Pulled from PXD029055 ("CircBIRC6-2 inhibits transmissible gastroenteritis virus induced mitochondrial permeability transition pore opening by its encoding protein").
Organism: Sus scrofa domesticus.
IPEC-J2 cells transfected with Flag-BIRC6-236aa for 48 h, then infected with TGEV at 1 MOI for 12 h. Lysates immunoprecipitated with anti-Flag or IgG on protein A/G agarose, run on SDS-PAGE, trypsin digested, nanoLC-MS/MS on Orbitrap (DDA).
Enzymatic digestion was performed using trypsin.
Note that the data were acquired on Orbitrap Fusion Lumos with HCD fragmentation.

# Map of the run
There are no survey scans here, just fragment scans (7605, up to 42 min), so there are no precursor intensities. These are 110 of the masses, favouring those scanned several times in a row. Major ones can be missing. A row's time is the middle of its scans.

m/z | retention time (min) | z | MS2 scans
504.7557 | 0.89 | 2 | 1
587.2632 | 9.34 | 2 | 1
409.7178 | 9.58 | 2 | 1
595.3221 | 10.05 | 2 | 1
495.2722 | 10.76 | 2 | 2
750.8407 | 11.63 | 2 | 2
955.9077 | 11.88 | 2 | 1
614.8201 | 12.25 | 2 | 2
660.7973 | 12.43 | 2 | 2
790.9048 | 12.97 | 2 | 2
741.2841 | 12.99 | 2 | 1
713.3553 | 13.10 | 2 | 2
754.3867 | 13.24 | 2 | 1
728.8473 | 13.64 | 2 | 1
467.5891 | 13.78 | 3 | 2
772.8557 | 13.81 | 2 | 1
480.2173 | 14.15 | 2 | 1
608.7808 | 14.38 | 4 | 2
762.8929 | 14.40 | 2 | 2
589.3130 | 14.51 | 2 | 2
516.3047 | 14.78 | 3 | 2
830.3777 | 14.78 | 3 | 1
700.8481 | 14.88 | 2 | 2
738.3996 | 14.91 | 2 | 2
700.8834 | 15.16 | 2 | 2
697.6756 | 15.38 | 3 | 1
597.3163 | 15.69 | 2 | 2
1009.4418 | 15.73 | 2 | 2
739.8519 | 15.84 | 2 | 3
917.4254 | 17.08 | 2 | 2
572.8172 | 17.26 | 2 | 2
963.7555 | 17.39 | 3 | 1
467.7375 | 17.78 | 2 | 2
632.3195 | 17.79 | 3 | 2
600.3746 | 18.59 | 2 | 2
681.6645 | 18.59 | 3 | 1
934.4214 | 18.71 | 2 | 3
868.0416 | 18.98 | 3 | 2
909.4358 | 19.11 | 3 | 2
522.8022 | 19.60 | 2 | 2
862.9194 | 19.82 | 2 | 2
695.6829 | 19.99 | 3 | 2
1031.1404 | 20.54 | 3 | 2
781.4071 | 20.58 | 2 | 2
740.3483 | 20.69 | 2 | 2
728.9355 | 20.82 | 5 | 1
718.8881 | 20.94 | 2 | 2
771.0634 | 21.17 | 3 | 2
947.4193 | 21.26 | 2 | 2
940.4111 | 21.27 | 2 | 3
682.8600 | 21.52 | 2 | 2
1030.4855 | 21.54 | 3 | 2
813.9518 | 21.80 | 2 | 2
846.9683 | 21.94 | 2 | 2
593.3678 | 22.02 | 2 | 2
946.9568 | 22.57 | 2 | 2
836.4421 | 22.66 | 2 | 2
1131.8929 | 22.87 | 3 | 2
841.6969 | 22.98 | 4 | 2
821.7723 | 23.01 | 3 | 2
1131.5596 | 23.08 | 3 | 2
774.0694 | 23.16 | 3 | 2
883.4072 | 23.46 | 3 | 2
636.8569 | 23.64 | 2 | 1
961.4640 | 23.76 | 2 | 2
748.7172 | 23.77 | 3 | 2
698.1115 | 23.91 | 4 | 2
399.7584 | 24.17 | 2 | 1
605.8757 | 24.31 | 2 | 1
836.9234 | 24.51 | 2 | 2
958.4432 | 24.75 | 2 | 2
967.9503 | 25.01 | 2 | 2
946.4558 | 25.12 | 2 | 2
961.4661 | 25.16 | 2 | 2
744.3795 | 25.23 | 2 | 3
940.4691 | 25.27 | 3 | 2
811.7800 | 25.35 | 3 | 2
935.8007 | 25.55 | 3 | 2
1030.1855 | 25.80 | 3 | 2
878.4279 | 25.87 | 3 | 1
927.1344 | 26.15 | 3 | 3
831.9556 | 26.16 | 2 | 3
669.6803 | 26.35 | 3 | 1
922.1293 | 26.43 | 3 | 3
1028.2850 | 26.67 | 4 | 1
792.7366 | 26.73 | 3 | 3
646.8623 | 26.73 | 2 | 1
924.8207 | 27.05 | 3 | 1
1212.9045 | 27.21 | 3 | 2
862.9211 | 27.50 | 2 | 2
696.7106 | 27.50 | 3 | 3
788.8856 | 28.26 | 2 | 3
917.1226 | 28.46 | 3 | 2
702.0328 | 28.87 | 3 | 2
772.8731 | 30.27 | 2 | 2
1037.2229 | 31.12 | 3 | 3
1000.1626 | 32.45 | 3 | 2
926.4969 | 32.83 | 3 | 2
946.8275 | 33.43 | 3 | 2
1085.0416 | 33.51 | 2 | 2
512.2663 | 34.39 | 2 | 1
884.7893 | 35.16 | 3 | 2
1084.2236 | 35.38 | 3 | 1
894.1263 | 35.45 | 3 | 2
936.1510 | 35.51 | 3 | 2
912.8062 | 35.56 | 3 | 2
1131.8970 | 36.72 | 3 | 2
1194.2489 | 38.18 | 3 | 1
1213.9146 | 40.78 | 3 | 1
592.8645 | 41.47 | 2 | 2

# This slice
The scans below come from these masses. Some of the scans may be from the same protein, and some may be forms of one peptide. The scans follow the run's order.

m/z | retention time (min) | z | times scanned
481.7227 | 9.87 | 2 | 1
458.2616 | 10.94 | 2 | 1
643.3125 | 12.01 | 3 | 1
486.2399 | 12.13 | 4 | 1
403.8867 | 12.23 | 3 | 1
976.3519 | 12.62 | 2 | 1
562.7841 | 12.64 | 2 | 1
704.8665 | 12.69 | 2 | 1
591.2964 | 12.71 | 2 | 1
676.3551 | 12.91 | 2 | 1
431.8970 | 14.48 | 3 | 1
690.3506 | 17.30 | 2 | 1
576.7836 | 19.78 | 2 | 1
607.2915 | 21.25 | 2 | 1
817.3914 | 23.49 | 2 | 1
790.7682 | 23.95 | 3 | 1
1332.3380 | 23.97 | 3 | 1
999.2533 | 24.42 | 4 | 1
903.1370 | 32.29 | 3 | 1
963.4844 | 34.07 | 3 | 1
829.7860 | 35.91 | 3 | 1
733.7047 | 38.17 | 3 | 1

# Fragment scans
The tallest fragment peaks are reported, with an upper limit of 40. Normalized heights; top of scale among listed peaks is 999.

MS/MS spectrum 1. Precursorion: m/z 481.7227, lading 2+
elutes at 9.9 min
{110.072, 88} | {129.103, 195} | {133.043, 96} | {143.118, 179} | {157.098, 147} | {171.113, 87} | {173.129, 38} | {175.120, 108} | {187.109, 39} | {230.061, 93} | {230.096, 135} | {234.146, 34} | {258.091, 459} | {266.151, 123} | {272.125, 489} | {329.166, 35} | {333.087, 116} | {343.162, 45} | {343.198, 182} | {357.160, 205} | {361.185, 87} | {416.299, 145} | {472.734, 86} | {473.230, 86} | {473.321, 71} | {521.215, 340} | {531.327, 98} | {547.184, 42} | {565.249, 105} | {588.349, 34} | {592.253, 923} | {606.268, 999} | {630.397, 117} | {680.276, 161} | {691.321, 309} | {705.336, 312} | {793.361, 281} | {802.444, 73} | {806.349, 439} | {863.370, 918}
Call: VGDVAC[Carbamidomethyl]GER (confidence 0.99)
Peak annotations: {"129.103": "a2", "133.043": "imm C(cam)", "143.118": "int VA-CO", "157.098": "b2", "171.113": "int VA", "175.120": "y1", "272.125": "b3", "343.162": "int GDVA", "361.185": "y3", "521.215": "y4", "592.253": "y5", "691.321": "y6", "806.349": "y7", "863.370": "y8"}

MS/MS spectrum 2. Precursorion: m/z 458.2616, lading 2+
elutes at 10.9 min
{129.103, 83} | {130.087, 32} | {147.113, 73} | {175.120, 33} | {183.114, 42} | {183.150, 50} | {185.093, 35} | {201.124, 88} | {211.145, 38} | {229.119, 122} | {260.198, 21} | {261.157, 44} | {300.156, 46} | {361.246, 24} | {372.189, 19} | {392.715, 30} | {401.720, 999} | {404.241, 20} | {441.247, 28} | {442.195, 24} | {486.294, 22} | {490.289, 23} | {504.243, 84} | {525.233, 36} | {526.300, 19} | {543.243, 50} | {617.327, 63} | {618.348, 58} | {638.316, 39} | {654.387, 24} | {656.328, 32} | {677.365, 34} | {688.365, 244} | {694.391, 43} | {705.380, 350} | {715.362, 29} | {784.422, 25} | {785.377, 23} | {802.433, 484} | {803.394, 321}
Call: IPSQETIK (confidence 0.99)
Peak annotations: {"129.103": "y1-H2O", "130.087": "y1-NH3", "147.113": "y1", "183.150": "a2", "185.093": "int PS", "211.145": "b2", "260.198": "y2", "361.246": "y3", "392.715": "y7-H2O^2+", "401.720": "y7^2+", "442.195": "int PSQE", "490.289": "y4", "543.243": "int PSQET", "618.348": "y5", "638.316": "b6-H2O", "656.328": "b6", "705.380": "y6", "784.422": "y7-H2O", "802.433": "y7"}

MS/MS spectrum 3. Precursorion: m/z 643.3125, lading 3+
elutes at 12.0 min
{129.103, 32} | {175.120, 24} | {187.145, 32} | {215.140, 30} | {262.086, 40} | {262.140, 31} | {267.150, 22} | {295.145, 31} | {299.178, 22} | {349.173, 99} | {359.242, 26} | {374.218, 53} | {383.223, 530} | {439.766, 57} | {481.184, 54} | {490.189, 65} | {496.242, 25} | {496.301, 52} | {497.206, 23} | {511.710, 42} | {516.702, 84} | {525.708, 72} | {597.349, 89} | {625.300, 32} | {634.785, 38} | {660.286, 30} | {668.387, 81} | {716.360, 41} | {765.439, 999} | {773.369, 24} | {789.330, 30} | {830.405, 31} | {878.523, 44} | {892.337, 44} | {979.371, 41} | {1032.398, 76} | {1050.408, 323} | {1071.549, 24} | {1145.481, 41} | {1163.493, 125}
Call: TC[Carbamidomethyl]EKEEDSALPATHLAR (confidence 0.99)
Peak annotations: {"175.120": "y1", "262.086": "b2", "299.178": "y5^2+", "359.242": "y3", "374.218": "y7-H2O^2+", "383.223": "y7^2+", "439.766": "y8^2+", "481.184": "b8-H2O^2+", "490.189": "b8^2+", "496.301": "y4", "516.702": "b9-H2O^2+", "525.708": "b9^2+", "597.349": "y5", "668.387": "y6", "765.439": "y7", "878.523": "y8", "892.337": "b7", "979.371": "b8", "1032.398": "b9-H2O", "1050.408": "b9", "1145.481": "b10-H2O", "1163.493": "b10"}

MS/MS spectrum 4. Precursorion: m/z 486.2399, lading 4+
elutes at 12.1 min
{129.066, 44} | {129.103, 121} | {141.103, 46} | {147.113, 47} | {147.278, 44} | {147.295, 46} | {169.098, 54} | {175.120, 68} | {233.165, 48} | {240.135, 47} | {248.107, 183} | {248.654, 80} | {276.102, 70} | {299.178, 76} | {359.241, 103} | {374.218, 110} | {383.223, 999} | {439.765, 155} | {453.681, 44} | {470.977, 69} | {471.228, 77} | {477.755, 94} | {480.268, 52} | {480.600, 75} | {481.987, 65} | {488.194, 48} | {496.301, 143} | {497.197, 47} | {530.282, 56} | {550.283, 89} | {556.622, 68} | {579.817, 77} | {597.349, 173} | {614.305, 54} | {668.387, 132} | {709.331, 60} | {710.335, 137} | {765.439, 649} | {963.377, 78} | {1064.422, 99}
Relative to scan 3, the neutral mass is about 14.01 Da heavier. The peaks in common include scan 3's y3, y4, y5, y5^2+, y6, y7, y7^2+ and y8^2+. Shifted by that mass, divided by the ion's charge: scan 3's b2 to 276.102, b8^2+ to 497.197, b9 to 1064.422.
Call: TC[Propionamide]EKEEDSALPATHLAR (confidence 0.85)
Peak annotations: {"141.103": "int PA-CO", "169.098": "int PA", "175.120": "y1", "248.107": "a2", "248.654": "y4^2+", "276.102": "b2", "299.178": "y5^2+", "359.241": "y3", "374.218": "y7-H2O^2+", "383.223": "y7^2+", "439.765": "y8^2+", "453.681": "b7^2+", "481.987": "parent-NH3^4+", "488.194": "b8-H2O^2+", "496.301": "y4", "497.197": "b8^2+", "597.349": "y5", "614.305": "y16^3+", "668.387": "y6", "765.439": "y7", "1064.422": "b9"}

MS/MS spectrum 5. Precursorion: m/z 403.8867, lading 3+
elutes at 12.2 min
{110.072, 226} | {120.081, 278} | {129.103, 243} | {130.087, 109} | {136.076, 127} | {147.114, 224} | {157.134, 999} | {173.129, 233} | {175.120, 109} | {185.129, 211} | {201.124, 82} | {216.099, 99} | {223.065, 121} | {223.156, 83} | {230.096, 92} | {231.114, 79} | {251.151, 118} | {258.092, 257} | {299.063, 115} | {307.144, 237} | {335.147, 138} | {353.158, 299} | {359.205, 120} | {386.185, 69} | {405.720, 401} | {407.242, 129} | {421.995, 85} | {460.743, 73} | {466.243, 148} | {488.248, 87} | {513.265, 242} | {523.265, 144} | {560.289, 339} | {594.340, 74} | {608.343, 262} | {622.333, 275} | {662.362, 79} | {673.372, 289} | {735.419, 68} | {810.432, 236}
Call: ALSQHLGVPC[Carbamidomethyl]K (confidence 0.99)
Peak annotations: {"110.072": "imm H", "129.103": "y1-H2O", "130.087": "y1-NH3", "147.114": "y1", "157.134": "a2", "173.129": "int LS-CO", "185.129": "b2", "201.124": "int LS", "216.099": "int SQ", "223.156": "int HL-CO", "230.096": "int PC[Carbamidomethyl]-CO", "251.151": "int HL", "258.092": "int PC[Carbamidomethyl]", "307.144": "y2", "335.147": "int SQH-H2O", "353.158": "int SQH", "386.185": "y3-H2O", "405.720": "y7^2+", "407.242": "int HLGV", "466.243": "int LSQH", "513.265": "y9^2+", "523.265": "b10-H2O^2+", "560.289": "y5", "673.372": "y6", "810.432": "y7"}

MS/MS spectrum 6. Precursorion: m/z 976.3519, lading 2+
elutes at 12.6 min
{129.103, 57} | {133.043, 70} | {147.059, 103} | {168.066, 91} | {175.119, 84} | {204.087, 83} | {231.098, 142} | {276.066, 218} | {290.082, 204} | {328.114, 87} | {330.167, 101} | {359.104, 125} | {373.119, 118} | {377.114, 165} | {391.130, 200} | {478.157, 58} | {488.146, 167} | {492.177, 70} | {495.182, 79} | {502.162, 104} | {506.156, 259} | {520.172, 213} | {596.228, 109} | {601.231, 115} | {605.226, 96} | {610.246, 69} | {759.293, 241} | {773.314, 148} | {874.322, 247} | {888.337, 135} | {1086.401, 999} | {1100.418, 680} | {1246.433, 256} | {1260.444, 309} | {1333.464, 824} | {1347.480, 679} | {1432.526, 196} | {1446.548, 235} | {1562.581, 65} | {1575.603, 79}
Call: none found

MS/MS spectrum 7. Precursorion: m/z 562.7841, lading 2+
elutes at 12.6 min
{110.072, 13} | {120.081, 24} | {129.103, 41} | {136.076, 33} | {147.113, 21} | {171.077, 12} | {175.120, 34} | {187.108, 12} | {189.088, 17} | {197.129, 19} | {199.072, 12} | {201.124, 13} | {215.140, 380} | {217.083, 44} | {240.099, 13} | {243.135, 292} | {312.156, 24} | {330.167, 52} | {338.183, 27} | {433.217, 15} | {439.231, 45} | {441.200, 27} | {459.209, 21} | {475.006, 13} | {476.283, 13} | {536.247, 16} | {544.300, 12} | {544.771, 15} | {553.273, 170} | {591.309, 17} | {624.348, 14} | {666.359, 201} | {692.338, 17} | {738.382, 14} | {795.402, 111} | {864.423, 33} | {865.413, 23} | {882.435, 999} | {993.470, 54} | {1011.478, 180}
Call: LESEINTYR (confidence 0.99)
Peak annotations: {"136.076": "imm Y", "175.120": "y1", "189.088": "int ES-CO", "199.072": "int ES-H2O", "215.140": "a2", "217.083": "int ES", "243.135": "b2", "312.156": "b3-H2O", "330.167": "b3", "338.183": "y2", "439.231": "y3", "441.200": "b4-H2O", "459.209": "b4", "536.247": "y4-NH3", "553.273": "y4", "666.359": "y5", "795.402": "y6", "864.423": "y7-H2O", "865.413": "y7-NH3", "882.435": "y7", "993.470": "y8-H2O", "1011.478": "y8"}

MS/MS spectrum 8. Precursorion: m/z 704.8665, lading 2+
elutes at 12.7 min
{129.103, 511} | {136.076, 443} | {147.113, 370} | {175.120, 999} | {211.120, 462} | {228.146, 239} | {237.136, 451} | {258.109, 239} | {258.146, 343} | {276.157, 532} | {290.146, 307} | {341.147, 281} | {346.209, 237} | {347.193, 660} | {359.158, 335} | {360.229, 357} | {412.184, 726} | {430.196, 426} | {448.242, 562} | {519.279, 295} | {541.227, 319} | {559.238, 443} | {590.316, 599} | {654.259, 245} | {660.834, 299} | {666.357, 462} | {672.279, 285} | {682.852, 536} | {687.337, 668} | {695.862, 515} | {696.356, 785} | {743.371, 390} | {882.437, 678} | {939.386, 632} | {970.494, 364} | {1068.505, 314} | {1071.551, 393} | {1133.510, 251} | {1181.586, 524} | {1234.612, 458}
Relative to scan 7, the neutral mass is about 284.16 Da heavier. Recurring here: that scan's y1, y5 and y7. Moved by the same mass: scan 7's b4 to 743.371 (b6 here).
Call: ARLE[Carbamidomethyl]SEINTYR (confidence 0.90)
Peak annotations: {"136.076": "imm Y", "175.120": "y1", "211.120": "b2-NH3", "228.146": "b2", "660.834": "y10-NH3^2+", "666.357": "y5", "695.862": "parent-H2O^2+", "696.356": "parent-NH3^2+", "743.371": "b6", "882.437": "y7", "970.494": "b8", "1068.505": "y8", "1071.551": "b9", "1181.586": "y9", "1234.612": "b10"}

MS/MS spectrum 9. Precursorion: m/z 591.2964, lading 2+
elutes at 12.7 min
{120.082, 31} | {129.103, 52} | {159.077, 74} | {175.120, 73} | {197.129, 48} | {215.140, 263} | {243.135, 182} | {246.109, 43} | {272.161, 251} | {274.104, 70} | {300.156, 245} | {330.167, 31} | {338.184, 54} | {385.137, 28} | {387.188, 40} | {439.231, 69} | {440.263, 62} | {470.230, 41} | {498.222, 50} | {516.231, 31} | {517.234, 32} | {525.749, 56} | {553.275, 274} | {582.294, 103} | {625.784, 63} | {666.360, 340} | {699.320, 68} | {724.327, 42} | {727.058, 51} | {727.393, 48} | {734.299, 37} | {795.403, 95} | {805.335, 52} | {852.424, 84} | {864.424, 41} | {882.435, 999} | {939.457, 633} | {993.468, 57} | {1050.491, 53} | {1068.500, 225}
Call: no confident match

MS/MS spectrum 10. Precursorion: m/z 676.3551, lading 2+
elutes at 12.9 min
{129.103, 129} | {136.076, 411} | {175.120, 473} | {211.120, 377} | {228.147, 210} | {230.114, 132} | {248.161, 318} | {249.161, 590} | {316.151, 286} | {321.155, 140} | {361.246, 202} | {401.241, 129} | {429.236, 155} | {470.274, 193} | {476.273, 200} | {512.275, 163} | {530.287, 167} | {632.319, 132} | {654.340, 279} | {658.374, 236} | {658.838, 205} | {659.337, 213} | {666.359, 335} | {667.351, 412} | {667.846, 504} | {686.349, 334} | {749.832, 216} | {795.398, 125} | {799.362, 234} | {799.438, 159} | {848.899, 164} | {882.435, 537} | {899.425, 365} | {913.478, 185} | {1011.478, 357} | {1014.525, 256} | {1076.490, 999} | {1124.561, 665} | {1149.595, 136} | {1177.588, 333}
Against scan 8, this peptide measures about 57.02 Da lighter. Shared peaks include that scan's b2, y1, y5 and y7. Shifted by that mass: that scan's b6 to 686.349, b8 to 913.478, b9 to 1014.525, b10 to 1177.588, y8 to 1011.478.
Call: ARLESEINTYR (confidence 0.99)
Peak annotations: {"136.076": "imm Y", "175.120": "y1", "211.120": "b2-NH3", "228.147": "b2", "321.155": "y2-NH3", "470.274": "b4", "632.319": "y10-NH3^2+", "666.359": "y5", "667.351": "parent-H2O^2+", "667.846": "parent-NH3^2+", "686.349": "b6", "795.398": "y6", "799.438": "b7", "882.435": "y7", "913.478": "b8", "1011.478": "y8", "1014.525": "b9", "1124.561": "y9", "1149.595": "a10", "1177.588": "b10"}

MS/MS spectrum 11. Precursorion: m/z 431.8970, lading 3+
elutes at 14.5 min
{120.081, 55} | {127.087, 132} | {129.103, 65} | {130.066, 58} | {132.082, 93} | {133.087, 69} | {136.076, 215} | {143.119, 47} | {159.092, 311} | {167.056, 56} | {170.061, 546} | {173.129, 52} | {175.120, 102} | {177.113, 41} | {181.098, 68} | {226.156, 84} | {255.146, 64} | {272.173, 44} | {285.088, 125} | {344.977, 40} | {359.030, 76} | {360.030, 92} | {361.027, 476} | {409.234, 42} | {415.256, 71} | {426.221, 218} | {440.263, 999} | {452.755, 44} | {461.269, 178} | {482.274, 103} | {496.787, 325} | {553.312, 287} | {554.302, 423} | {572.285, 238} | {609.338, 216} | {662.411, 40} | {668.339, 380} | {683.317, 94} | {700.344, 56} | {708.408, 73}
Call: WDAPLRDPAPR (confidence 0.99)
Peak annotations: {"159.092": "imm W", "175.120": "y1", "255.146": "y2-NH3", "272.173": "y2", "426.221": "parent-NH3^3+", "440.263": "y4", "452.755": "y8-NH3^2+", "461.269": "y8^2+", "482.274": "int PLRD", "496.787": "y9^2+", "554.302": "y10^2+"}

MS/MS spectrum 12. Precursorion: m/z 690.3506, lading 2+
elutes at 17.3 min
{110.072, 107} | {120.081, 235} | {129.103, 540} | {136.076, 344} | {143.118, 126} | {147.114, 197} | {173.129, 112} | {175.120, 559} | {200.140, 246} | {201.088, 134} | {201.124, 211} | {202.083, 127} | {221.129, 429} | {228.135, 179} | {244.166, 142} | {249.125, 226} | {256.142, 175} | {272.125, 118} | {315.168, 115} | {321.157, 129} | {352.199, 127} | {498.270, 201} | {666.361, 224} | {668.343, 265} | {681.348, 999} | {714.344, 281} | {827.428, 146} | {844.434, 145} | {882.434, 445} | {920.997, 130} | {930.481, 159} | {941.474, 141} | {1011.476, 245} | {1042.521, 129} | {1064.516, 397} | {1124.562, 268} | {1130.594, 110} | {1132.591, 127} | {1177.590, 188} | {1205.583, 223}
Against scan 10, the neutral mass is about 27.99 Da heavier. Shared peaks include that scan's y1, y5, y7, y8 and y9. Moved by the same mass: scan 10's b2 to 256.142, b4 to 498.270, b6 to 714.344, b7 to 827.428, b8 to 941.474.
Call: [Formyl]-ARLESEINTYR (confidence 0.75)
Peak annotations: {"136.076": "imm Y", "175.120": "y1", "200.140": "int IN-CO", "228.135": "int IN", "256.142": "b2", "321.157": "y2-NH3", "352.199": "b3-NH3", "498.270": "b4", "666.361": "y5", "681.348": "parent-H2O^2+", "714.344": "b6", "827.428": "b7", "882.434": "y7", "941.474": "b8", "1011.476": "y8", "1042.521": "b9", "1124.562": "y9", "1177.590": "a10", "1205.583": "b10"}

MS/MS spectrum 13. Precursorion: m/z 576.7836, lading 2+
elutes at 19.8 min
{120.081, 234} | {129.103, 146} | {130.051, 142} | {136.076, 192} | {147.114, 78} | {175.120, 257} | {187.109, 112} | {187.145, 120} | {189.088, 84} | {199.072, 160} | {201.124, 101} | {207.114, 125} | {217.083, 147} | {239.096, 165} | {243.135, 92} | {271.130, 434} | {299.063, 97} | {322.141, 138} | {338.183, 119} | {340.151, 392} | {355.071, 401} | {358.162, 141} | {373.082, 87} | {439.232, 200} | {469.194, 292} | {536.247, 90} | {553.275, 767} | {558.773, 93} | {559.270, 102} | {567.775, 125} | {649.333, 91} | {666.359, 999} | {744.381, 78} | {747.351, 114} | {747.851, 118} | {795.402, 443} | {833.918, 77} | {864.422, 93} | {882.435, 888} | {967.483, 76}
Relative to scan 7, this peptide measures about 28.00 Da heavier. Recurring here: scan 7's y1, y2, y3, y4, y5, y6 and y7. Moved by the same mass: scan 7's b2 to 271.130, b3 to 358.162.
Call: [Formyl]-LESEINTYR (confidence 0.90)
Peak annotations: {"136.076": "imm Y", "175.120": "y1", "189.088": "int ES-CO", "199.072": "int ES-H2O", "217.083": "int ES", "243.135": "a2", "271.130": "b2", "338.183": "y2", "340.151": "b3-H2O", "358.162": "b3", "439.232": "y3", "469.194": "b4-H2O", "536.247": "y4-NH3", "553.275": "y4", "567.775": "parent-H2O^2+", "649.333": "y5-NH3", "666.359": "y5", "795.402": "y6", "864.422": "y7-H2O", "882.435": "y7"}

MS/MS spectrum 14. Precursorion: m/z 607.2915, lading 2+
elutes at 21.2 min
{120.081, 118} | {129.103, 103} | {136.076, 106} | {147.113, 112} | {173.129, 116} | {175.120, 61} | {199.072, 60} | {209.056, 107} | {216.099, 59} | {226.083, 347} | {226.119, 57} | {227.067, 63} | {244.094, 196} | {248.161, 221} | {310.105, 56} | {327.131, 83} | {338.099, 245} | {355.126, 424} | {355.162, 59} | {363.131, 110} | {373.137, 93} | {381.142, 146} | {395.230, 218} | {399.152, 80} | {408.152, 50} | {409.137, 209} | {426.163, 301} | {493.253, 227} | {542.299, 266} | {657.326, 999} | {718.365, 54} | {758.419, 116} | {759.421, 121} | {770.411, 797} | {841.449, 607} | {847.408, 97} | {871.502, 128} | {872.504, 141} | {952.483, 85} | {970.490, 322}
Call: ENEAIDFFTK (confidence 0.99)
Peak annotations: {"120.081": "imm F", "129.103": "y1-H2O", "147.113": "y1", "216.099": "a2", "226.083": "b2-H2O", "227.067": "b2-NH3", "244.094": "b2", "248.161": "y2", "355.126": "b3-H2O", "373.137": "b3", "395.230": "y3", "426.163": "b4-H2O", "542.299": "y4", "657.326": "y5", "770.411": "y6", "841.449": "y7", "952.483": "y8-H2O", "970.490": "y8"}

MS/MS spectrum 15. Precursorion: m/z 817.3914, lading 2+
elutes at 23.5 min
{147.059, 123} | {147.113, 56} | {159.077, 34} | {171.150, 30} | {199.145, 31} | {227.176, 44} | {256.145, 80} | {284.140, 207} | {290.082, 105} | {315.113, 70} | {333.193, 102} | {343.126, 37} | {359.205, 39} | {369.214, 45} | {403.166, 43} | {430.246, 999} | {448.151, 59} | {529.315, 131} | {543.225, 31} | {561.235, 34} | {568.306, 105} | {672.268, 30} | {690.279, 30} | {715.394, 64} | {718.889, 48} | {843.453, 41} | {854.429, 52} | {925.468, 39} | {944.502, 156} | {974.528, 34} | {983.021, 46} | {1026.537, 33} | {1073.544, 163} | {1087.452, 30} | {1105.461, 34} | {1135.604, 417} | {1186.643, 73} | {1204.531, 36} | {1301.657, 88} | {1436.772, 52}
Call: GTC[Propionamide]DLETQWVPWK (confidence 0.90)
Peak annotations: {"147.113": "y1", "159.077": "b2", "256.145": "int PW-CO", "284.140": "int PW", "290.082": "int C[Propionamide]D", "315.113": "b3-H2O", "333.193": "y2", "403.166": "int C[Propionamide]DL", "430.246": "y3", "448.151": "b4", "529.315": "y4", "543.225": "b5-H2O", "561.235": "b5", "672.268": "b6-H2O", "690.279": "b6", "715.394": "y5", "843.453": "y6", "944.502": "y7", "1073.544": "y8", "1087.452": "b9-H2O", "1105.461": "b9", "1204.531": "b10", "1301.657": "y10"}

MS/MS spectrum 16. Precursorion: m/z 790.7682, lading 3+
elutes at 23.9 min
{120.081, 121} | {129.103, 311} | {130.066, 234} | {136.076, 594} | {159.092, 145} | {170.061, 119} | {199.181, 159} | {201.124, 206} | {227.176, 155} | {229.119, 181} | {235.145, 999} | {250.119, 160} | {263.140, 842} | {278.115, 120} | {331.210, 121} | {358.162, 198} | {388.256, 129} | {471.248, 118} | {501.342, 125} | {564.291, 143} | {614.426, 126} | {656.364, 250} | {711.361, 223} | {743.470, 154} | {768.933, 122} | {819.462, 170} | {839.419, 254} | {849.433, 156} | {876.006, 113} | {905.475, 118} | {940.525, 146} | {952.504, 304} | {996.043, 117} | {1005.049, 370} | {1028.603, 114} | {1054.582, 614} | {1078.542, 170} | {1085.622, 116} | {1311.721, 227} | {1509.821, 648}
Call: VYVEELKPTPEGD[Carbamidomethyl]LEILLQK (confidence 0.65)
Peak annotations: {"129.103": "y1-H2O", "136.076": "imm Y", "199.181": "int IL-CO", "201.124": "int VE-CO", "227.176": "int IL", "229.119": "int VE", "235.145": "a2", "263.140": "b2", "358.162": "int VEE", "388.256": "y3", "471.248": "int VEEL", "501.342": "y4", "614.426": "y5", "656.364": "y11^2+", "743.470": "y6", "819.462": "y14^2+", "876.006": "y15^2+", "940.525": "y16^2+", "996.043": "y17-H2O^2+", "1005.049": "y17^2+", "1028.603": "y8", "1054.582": "y18^2+", "1085.622": "y9", "1311.721": "y11", "1509.821": "y13"}

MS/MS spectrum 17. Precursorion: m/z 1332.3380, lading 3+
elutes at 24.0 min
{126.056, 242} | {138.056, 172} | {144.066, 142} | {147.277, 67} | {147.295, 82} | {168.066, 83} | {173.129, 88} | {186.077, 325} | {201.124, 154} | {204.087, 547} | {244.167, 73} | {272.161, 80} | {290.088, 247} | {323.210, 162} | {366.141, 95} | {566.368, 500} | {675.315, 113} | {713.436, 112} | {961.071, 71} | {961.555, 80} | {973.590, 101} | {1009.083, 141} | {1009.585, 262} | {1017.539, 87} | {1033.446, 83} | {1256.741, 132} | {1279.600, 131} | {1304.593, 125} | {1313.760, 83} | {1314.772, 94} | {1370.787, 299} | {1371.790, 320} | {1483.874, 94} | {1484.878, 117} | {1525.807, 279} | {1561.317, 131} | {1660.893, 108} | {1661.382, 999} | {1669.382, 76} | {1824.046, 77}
Call: C[Carbamidomethyl]VDIEPPTPIC[Carbamidomethyl]PEIC[Carbamidomethyl]SC[Carbamidomethyl]PAAEVLGAPSVFLFPPKPK isolated at M+2 (confidence 0.60)
Peak annotations: {"244.167": "y2", "566.368": "y5", "713.436": "y6", "973.590": "y8", "1256.741": "y11"}

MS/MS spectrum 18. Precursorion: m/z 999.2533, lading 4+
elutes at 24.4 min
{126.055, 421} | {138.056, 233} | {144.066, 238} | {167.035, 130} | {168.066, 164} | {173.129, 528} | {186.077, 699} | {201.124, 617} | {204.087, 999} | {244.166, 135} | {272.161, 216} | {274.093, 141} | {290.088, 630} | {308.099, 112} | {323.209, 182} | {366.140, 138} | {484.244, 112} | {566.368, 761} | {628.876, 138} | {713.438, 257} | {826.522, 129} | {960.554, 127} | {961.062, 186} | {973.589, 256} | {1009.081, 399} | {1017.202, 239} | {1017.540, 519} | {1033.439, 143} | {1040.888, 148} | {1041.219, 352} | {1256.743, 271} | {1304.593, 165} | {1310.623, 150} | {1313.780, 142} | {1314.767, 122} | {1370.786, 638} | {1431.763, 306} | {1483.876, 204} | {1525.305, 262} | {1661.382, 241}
Call: C[Carbamidomethyl]VDIEPPTPIC[Carbamidomethyl]PEIC[Carbamidomethyl]SC[Carbamidomethyl]PAAEVLGAPSVFLFPPKPK isolated at M+1 (confidence 0.60)
Peak annotations: {"244.166": "y2", "566.368": "y5", "628.876": "y11^2+", "713.438": "y6", "826.522": "y7", "973.589": "y8", "1256.743": "y11"}

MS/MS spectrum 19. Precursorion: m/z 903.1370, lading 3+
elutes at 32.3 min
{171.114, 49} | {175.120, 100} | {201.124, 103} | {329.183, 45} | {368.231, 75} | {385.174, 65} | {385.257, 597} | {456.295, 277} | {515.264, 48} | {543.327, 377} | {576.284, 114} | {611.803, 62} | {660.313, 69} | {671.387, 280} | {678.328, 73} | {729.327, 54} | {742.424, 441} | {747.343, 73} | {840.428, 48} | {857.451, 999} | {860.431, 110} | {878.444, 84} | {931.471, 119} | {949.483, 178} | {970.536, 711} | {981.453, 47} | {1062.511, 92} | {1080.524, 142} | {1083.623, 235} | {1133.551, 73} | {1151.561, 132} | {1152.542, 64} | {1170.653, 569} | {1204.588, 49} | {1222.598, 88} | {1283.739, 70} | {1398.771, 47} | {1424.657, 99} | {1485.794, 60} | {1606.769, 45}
Call: VAGTWYSLAMAASDISLLDAQSAPLR (confidence 0.99)
Peak annotations: {"171.114": "b2", "175.120": "y1", "201.124": "int SL", "329.183": "b4", "368.231": "y3-NH3", "385.257": "y3", "456.295": "y4", "515.264": "b5", "543.327": "y5", "660.313": "b6-H2O", "671.387": "y6", "678.328": "b6", "742.424": "y7", "747.343": "b7-H2O", "840.428": "y8-NH3", "857.451": "y8", "860.431": "b8-H2O", "878.444": "b8", "931.471": "b9-H2O", "949.483": "b9", "970.536": "y9", "1062.511": "b10-H2O", "1080.524": "b10", "1083.623": "y10", "1133.551": "b11-H2O", "1151.561": "b11", "1170.653": "y11", "1204.588": "b12-H2O", "1222.598": "b12", "1283.739": "y12", "1398.771": "y13", "1424.657": "b14", "1485.794": "y14", "1606.769": "b16-H2O"}

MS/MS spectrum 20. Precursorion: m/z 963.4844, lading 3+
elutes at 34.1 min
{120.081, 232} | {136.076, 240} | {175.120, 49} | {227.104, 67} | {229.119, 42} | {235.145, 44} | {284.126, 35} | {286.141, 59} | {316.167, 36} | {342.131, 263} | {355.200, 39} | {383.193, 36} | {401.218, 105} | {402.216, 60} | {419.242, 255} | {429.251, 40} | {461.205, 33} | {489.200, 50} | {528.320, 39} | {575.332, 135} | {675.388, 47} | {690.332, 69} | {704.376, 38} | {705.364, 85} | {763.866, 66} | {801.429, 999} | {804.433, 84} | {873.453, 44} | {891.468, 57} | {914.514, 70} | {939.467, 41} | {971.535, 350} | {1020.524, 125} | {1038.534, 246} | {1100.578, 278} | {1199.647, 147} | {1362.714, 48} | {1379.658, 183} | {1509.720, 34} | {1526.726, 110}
Call: VPFALFESFPEDFYVEGLPEGVPFR (confidence 0.98)
Peak annotations: {"120.081": "imm F", "136.076": "imm Y", "175.120": "y1", "227.104": "int PE", "229.119": "int VE", "284.126": "int PEG", "286.141": "int VEG", "316.167": "int PFA", "342.131": "int PED", "383.193": "int PEGV", "401.218": "y7^2+", "402.216": "y3-NH3", "419.242": "y3", "429.251": "int PFAL", "461.205": "int ESFP", "489.200": "int FPED", "528.320": "b5", "575.332": "y5", "675.388": "b6", "704.376": "y6", "705.364": "int PFALFE", "801.429": "y7", "804.433": "b7", "873.453": "b8-H2O", "891.468": "b8", "914.514": "y8", "971.535": "y9", "1020.524": "b9-H2O", "1038.534": "b9", "1100.578": "y10", "1199.647": "y11", "1362.714": "y12", "1379.658": "b12", "1526.726": "b13"}

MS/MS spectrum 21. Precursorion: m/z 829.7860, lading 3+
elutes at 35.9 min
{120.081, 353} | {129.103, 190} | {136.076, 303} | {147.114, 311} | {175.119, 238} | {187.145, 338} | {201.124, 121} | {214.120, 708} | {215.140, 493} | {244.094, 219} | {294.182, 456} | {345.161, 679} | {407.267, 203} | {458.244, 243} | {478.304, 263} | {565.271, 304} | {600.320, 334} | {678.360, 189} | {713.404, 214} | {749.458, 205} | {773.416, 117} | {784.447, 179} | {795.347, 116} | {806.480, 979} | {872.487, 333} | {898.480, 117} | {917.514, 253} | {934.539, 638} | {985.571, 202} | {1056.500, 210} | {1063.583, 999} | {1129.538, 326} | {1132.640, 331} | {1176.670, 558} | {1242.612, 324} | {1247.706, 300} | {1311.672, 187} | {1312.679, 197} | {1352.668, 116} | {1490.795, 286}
Call: VNMIAALANVDQALEQGSALALFK (confidence 0.99)
Peak annotations: {"120.081": "imm F", "129.103": "y1-H2O", "147.114": "y1", "214.120": "b2", "244.094": "int DQ", "294.182": "y2", "345.161": "b3", "407.267": "y3", "458.244": "b4", "478.304": "y4", "600.320": "b6", "713.404": "b7", "749.458": "y7", "784.447": "b8", "806.480": "y8", "898.480": "b9", "917.514": "y9-NH3", "934.539": "y9", "1063.583": "y10", "1176.670": "y11", "1247.706": "y12", "1311.672": "b13", "1312.679": "b13 isotope", "1490.795": "y14"}

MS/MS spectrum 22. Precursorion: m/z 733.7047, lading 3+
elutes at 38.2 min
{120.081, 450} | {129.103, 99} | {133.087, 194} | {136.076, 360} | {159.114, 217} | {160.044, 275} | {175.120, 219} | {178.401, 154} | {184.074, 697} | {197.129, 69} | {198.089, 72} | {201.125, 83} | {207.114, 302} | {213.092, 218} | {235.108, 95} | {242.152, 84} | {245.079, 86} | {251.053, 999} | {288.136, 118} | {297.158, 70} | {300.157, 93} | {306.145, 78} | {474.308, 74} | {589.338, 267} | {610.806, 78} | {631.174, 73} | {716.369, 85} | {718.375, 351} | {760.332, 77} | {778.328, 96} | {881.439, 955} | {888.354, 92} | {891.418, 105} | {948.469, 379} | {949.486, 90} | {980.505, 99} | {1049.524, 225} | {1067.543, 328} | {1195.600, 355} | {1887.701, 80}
Call: SFDELGEIIQSVYEDLVSR (confidence 0.99)
Peak annotations: {"120.081": "imm F", "136.076": "imm Y", "175.120": "y1", "207.114": "a2", "235.108": "b2", "242.152": "int IQ", "245.079": "int DE", "300.157": "int ELG", "474.308": "y4", "589.338": "y5", "718.375": "y6", "778.328": "b7", "881.439": "y7", "891.418": "b8", "980.505": "y8", "1049.524": "y9-H2O", "1067.543": "y9", "1195.600": "y10"}

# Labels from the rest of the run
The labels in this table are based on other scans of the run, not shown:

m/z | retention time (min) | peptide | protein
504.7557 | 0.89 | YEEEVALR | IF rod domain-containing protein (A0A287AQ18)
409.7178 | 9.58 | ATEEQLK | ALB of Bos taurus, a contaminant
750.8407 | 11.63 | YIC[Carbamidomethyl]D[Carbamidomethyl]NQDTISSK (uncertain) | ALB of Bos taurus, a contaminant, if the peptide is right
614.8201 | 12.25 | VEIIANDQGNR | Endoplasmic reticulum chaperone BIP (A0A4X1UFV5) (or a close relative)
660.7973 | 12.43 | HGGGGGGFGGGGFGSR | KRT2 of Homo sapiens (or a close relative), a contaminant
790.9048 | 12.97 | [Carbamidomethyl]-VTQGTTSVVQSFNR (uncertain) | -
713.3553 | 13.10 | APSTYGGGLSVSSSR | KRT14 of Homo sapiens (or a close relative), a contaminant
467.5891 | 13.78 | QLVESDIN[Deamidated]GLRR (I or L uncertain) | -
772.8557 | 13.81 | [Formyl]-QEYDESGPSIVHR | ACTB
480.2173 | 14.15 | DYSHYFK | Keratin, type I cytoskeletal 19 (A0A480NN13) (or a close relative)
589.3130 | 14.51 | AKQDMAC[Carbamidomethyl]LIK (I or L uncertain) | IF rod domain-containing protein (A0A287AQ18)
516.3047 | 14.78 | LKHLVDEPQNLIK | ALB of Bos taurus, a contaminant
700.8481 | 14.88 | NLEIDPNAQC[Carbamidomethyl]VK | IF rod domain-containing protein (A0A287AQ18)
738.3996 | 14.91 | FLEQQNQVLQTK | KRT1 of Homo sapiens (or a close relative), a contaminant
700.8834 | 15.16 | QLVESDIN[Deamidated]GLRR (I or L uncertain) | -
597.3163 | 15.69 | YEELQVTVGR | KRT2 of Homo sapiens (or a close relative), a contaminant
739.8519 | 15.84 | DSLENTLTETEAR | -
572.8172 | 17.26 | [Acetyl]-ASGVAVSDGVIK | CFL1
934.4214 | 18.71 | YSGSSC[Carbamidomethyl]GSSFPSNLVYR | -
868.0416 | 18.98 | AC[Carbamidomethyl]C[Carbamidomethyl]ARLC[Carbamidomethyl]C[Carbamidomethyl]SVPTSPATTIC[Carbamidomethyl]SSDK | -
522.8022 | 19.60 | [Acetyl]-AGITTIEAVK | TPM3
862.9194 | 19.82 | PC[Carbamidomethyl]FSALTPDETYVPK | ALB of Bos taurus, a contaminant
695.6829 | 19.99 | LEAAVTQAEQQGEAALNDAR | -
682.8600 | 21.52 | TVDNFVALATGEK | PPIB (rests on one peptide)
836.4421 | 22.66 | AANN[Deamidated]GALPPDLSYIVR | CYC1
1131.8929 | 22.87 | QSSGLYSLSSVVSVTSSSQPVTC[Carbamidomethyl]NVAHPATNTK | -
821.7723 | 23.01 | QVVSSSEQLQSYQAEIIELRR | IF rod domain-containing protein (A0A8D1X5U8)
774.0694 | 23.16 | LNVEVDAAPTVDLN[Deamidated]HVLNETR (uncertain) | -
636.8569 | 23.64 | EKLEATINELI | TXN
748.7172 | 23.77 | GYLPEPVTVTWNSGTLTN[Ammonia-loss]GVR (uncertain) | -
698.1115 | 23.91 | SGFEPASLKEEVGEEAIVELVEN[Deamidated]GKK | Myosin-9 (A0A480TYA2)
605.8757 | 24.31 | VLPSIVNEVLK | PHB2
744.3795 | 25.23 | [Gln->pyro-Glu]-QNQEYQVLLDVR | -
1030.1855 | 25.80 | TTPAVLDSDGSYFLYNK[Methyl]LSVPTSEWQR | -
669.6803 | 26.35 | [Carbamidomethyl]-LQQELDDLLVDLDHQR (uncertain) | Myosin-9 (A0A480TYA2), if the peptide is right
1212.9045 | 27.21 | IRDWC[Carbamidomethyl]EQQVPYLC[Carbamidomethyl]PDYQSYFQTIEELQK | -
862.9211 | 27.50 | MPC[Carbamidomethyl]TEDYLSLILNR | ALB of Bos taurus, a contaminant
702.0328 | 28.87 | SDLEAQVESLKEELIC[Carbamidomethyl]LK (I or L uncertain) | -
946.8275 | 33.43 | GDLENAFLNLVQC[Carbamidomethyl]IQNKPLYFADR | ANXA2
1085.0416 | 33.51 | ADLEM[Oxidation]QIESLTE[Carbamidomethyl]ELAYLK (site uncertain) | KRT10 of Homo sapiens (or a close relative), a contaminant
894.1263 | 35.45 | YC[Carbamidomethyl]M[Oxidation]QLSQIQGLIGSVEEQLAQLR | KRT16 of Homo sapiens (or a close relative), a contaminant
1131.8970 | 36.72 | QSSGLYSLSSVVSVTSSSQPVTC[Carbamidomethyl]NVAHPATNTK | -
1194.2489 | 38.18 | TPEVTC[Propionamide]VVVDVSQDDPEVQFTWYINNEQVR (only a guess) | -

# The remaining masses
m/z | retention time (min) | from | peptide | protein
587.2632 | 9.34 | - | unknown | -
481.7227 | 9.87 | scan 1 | VGDVAC[Carbamidomethyl]GER | Granulin (A0A8D1HG77)
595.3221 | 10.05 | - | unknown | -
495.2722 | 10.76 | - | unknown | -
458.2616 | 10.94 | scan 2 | IPSQETIK | Granulin (A0A8D1HG77)
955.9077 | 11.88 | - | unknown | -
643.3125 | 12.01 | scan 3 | TC[Carbamidomethyl]EKEEDSALPATHLAR | Granulin (A0A8D1HG77)
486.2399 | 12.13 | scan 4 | TC[Propionamide]EKEEDSALPATHLAR | Granulin (A0A8D1HG77)
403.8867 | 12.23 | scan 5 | ALSQHLGVPC[Carbamidomethyl]K | Granulin (A0A8D1HG77)
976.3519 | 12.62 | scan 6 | unknown | -
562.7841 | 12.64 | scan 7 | LESEINTYR | -
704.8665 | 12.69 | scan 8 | ARLE[Carbamidomethyl]SEINTYR | -
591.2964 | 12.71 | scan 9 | unknown | -
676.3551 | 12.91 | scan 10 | ARLESEINTYR | -
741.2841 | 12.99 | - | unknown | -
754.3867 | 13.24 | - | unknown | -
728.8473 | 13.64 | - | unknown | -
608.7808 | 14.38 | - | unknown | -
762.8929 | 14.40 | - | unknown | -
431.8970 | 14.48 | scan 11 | WDAPLRDPAPR | Granulin (A0A8D1HG77)
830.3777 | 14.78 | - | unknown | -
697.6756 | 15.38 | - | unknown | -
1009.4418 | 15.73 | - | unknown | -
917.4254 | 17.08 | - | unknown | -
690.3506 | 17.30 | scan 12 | [Formyl]-ARLESEINTYR (uncertain) | -
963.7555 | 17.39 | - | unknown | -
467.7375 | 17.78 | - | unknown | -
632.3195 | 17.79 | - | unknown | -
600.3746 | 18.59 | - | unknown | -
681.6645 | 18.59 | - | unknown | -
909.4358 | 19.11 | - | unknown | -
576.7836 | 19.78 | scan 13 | [Formyl]-LESEINTYR | -
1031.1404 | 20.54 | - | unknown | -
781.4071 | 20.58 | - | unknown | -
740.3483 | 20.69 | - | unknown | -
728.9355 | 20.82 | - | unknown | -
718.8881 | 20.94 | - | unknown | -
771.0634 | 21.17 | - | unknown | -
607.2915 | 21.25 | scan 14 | ENEAIDFFTK | Granulin (A0A8D1HG77)
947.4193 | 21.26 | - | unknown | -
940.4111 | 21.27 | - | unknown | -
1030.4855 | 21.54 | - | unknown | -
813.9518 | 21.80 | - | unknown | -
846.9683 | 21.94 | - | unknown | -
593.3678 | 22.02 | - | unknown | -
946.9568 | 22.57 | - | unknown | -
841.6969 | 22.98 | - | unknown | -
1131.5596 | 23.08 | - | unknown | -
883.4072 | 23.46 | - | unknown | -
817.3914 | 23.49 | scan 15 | GTC[Propionamide]DLETQWVPWK | Granulin (A0A8D1HG77)
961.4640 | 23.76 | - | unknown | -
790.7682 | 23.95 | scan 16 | VYVEELKPTPEGD[Carbamidomethyl]LEILLQK (uncertain) | LGB of Bos taurus, a contaminant, if the peptide is right
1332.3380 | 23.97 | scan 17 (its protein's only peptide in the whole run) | C[Carbamidomethyl]VDIEPPTPIC[Carbamidomethyl]PEIC[Carbamidomethyl]SC[Carbamidomethyl]PAAEVLGAPSVFLFPPKPK isolated at M+2 (uncertain) | IGHG, if the peptide is right (rests on one peptide)
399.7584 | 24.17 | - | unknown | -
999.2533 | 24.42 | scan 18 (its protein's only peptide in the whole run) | C[Carbamidomethyl]VDIEPPTPIC[Carbamidomethyl]PEIC[Carbamidomethyl]SC[Carbamidomethyl]PAAEVLGAPSVFLFPPKPK isolated at M+1 (uncertain) | IGHG, if the peptide is right (rests on one peptide)
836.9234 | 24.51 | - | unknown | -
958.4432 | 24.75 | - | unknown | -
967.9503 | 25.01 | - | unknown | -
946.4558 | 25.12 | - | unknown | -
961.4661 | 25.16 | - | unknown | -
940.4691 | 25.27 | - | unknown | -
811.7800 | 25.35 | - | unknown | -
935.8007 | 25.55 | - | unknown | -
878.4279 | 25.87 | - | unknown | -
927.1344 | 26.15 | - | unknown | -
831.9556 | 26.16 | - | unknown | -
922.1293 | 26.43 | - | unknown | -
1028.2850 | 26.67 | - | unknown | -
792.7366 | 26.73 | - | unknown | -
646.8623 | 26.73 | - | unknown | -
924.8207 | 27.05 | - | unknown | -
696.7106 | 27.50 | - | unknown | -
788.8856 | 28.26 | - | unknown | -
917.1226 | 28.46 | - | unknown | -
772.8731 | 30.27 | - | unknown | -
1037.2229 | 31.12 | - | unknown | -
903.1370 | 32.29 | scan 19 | VAGTWYSLAMAASDISLLDAQSAPLR | LGB of Bos taurus, a contaminant
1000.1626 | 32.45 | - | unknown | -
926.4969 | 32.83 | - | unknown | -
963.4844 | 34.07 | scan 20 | VPFALFESFPEDFYVEGLPEGVPFR | General transcription factor II-I (A0A8D0HYJ6)
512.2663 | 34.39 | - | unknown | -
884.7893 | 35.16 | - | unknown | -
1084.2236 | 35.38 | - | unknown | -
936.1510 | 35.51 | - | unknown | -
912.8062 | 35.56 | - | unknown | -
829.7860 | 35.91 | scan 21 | VNMIAALANVDQALEQGSALALFK | ZNF774
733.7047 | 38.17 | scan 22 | SFDELGEIIQSVYEDLVSR | ACLY
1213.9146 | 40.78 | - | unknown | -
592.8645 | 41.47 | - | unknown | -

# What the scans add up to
- Scans 1, 2, 3, 4, 5, 11, 14 and 15: 7 peptides of Granulin (A0A8D1HG77). These scans cover residues 125-135, 263-270, 331-340, 400-412, 562-587 and 680-690 of its 693 residues.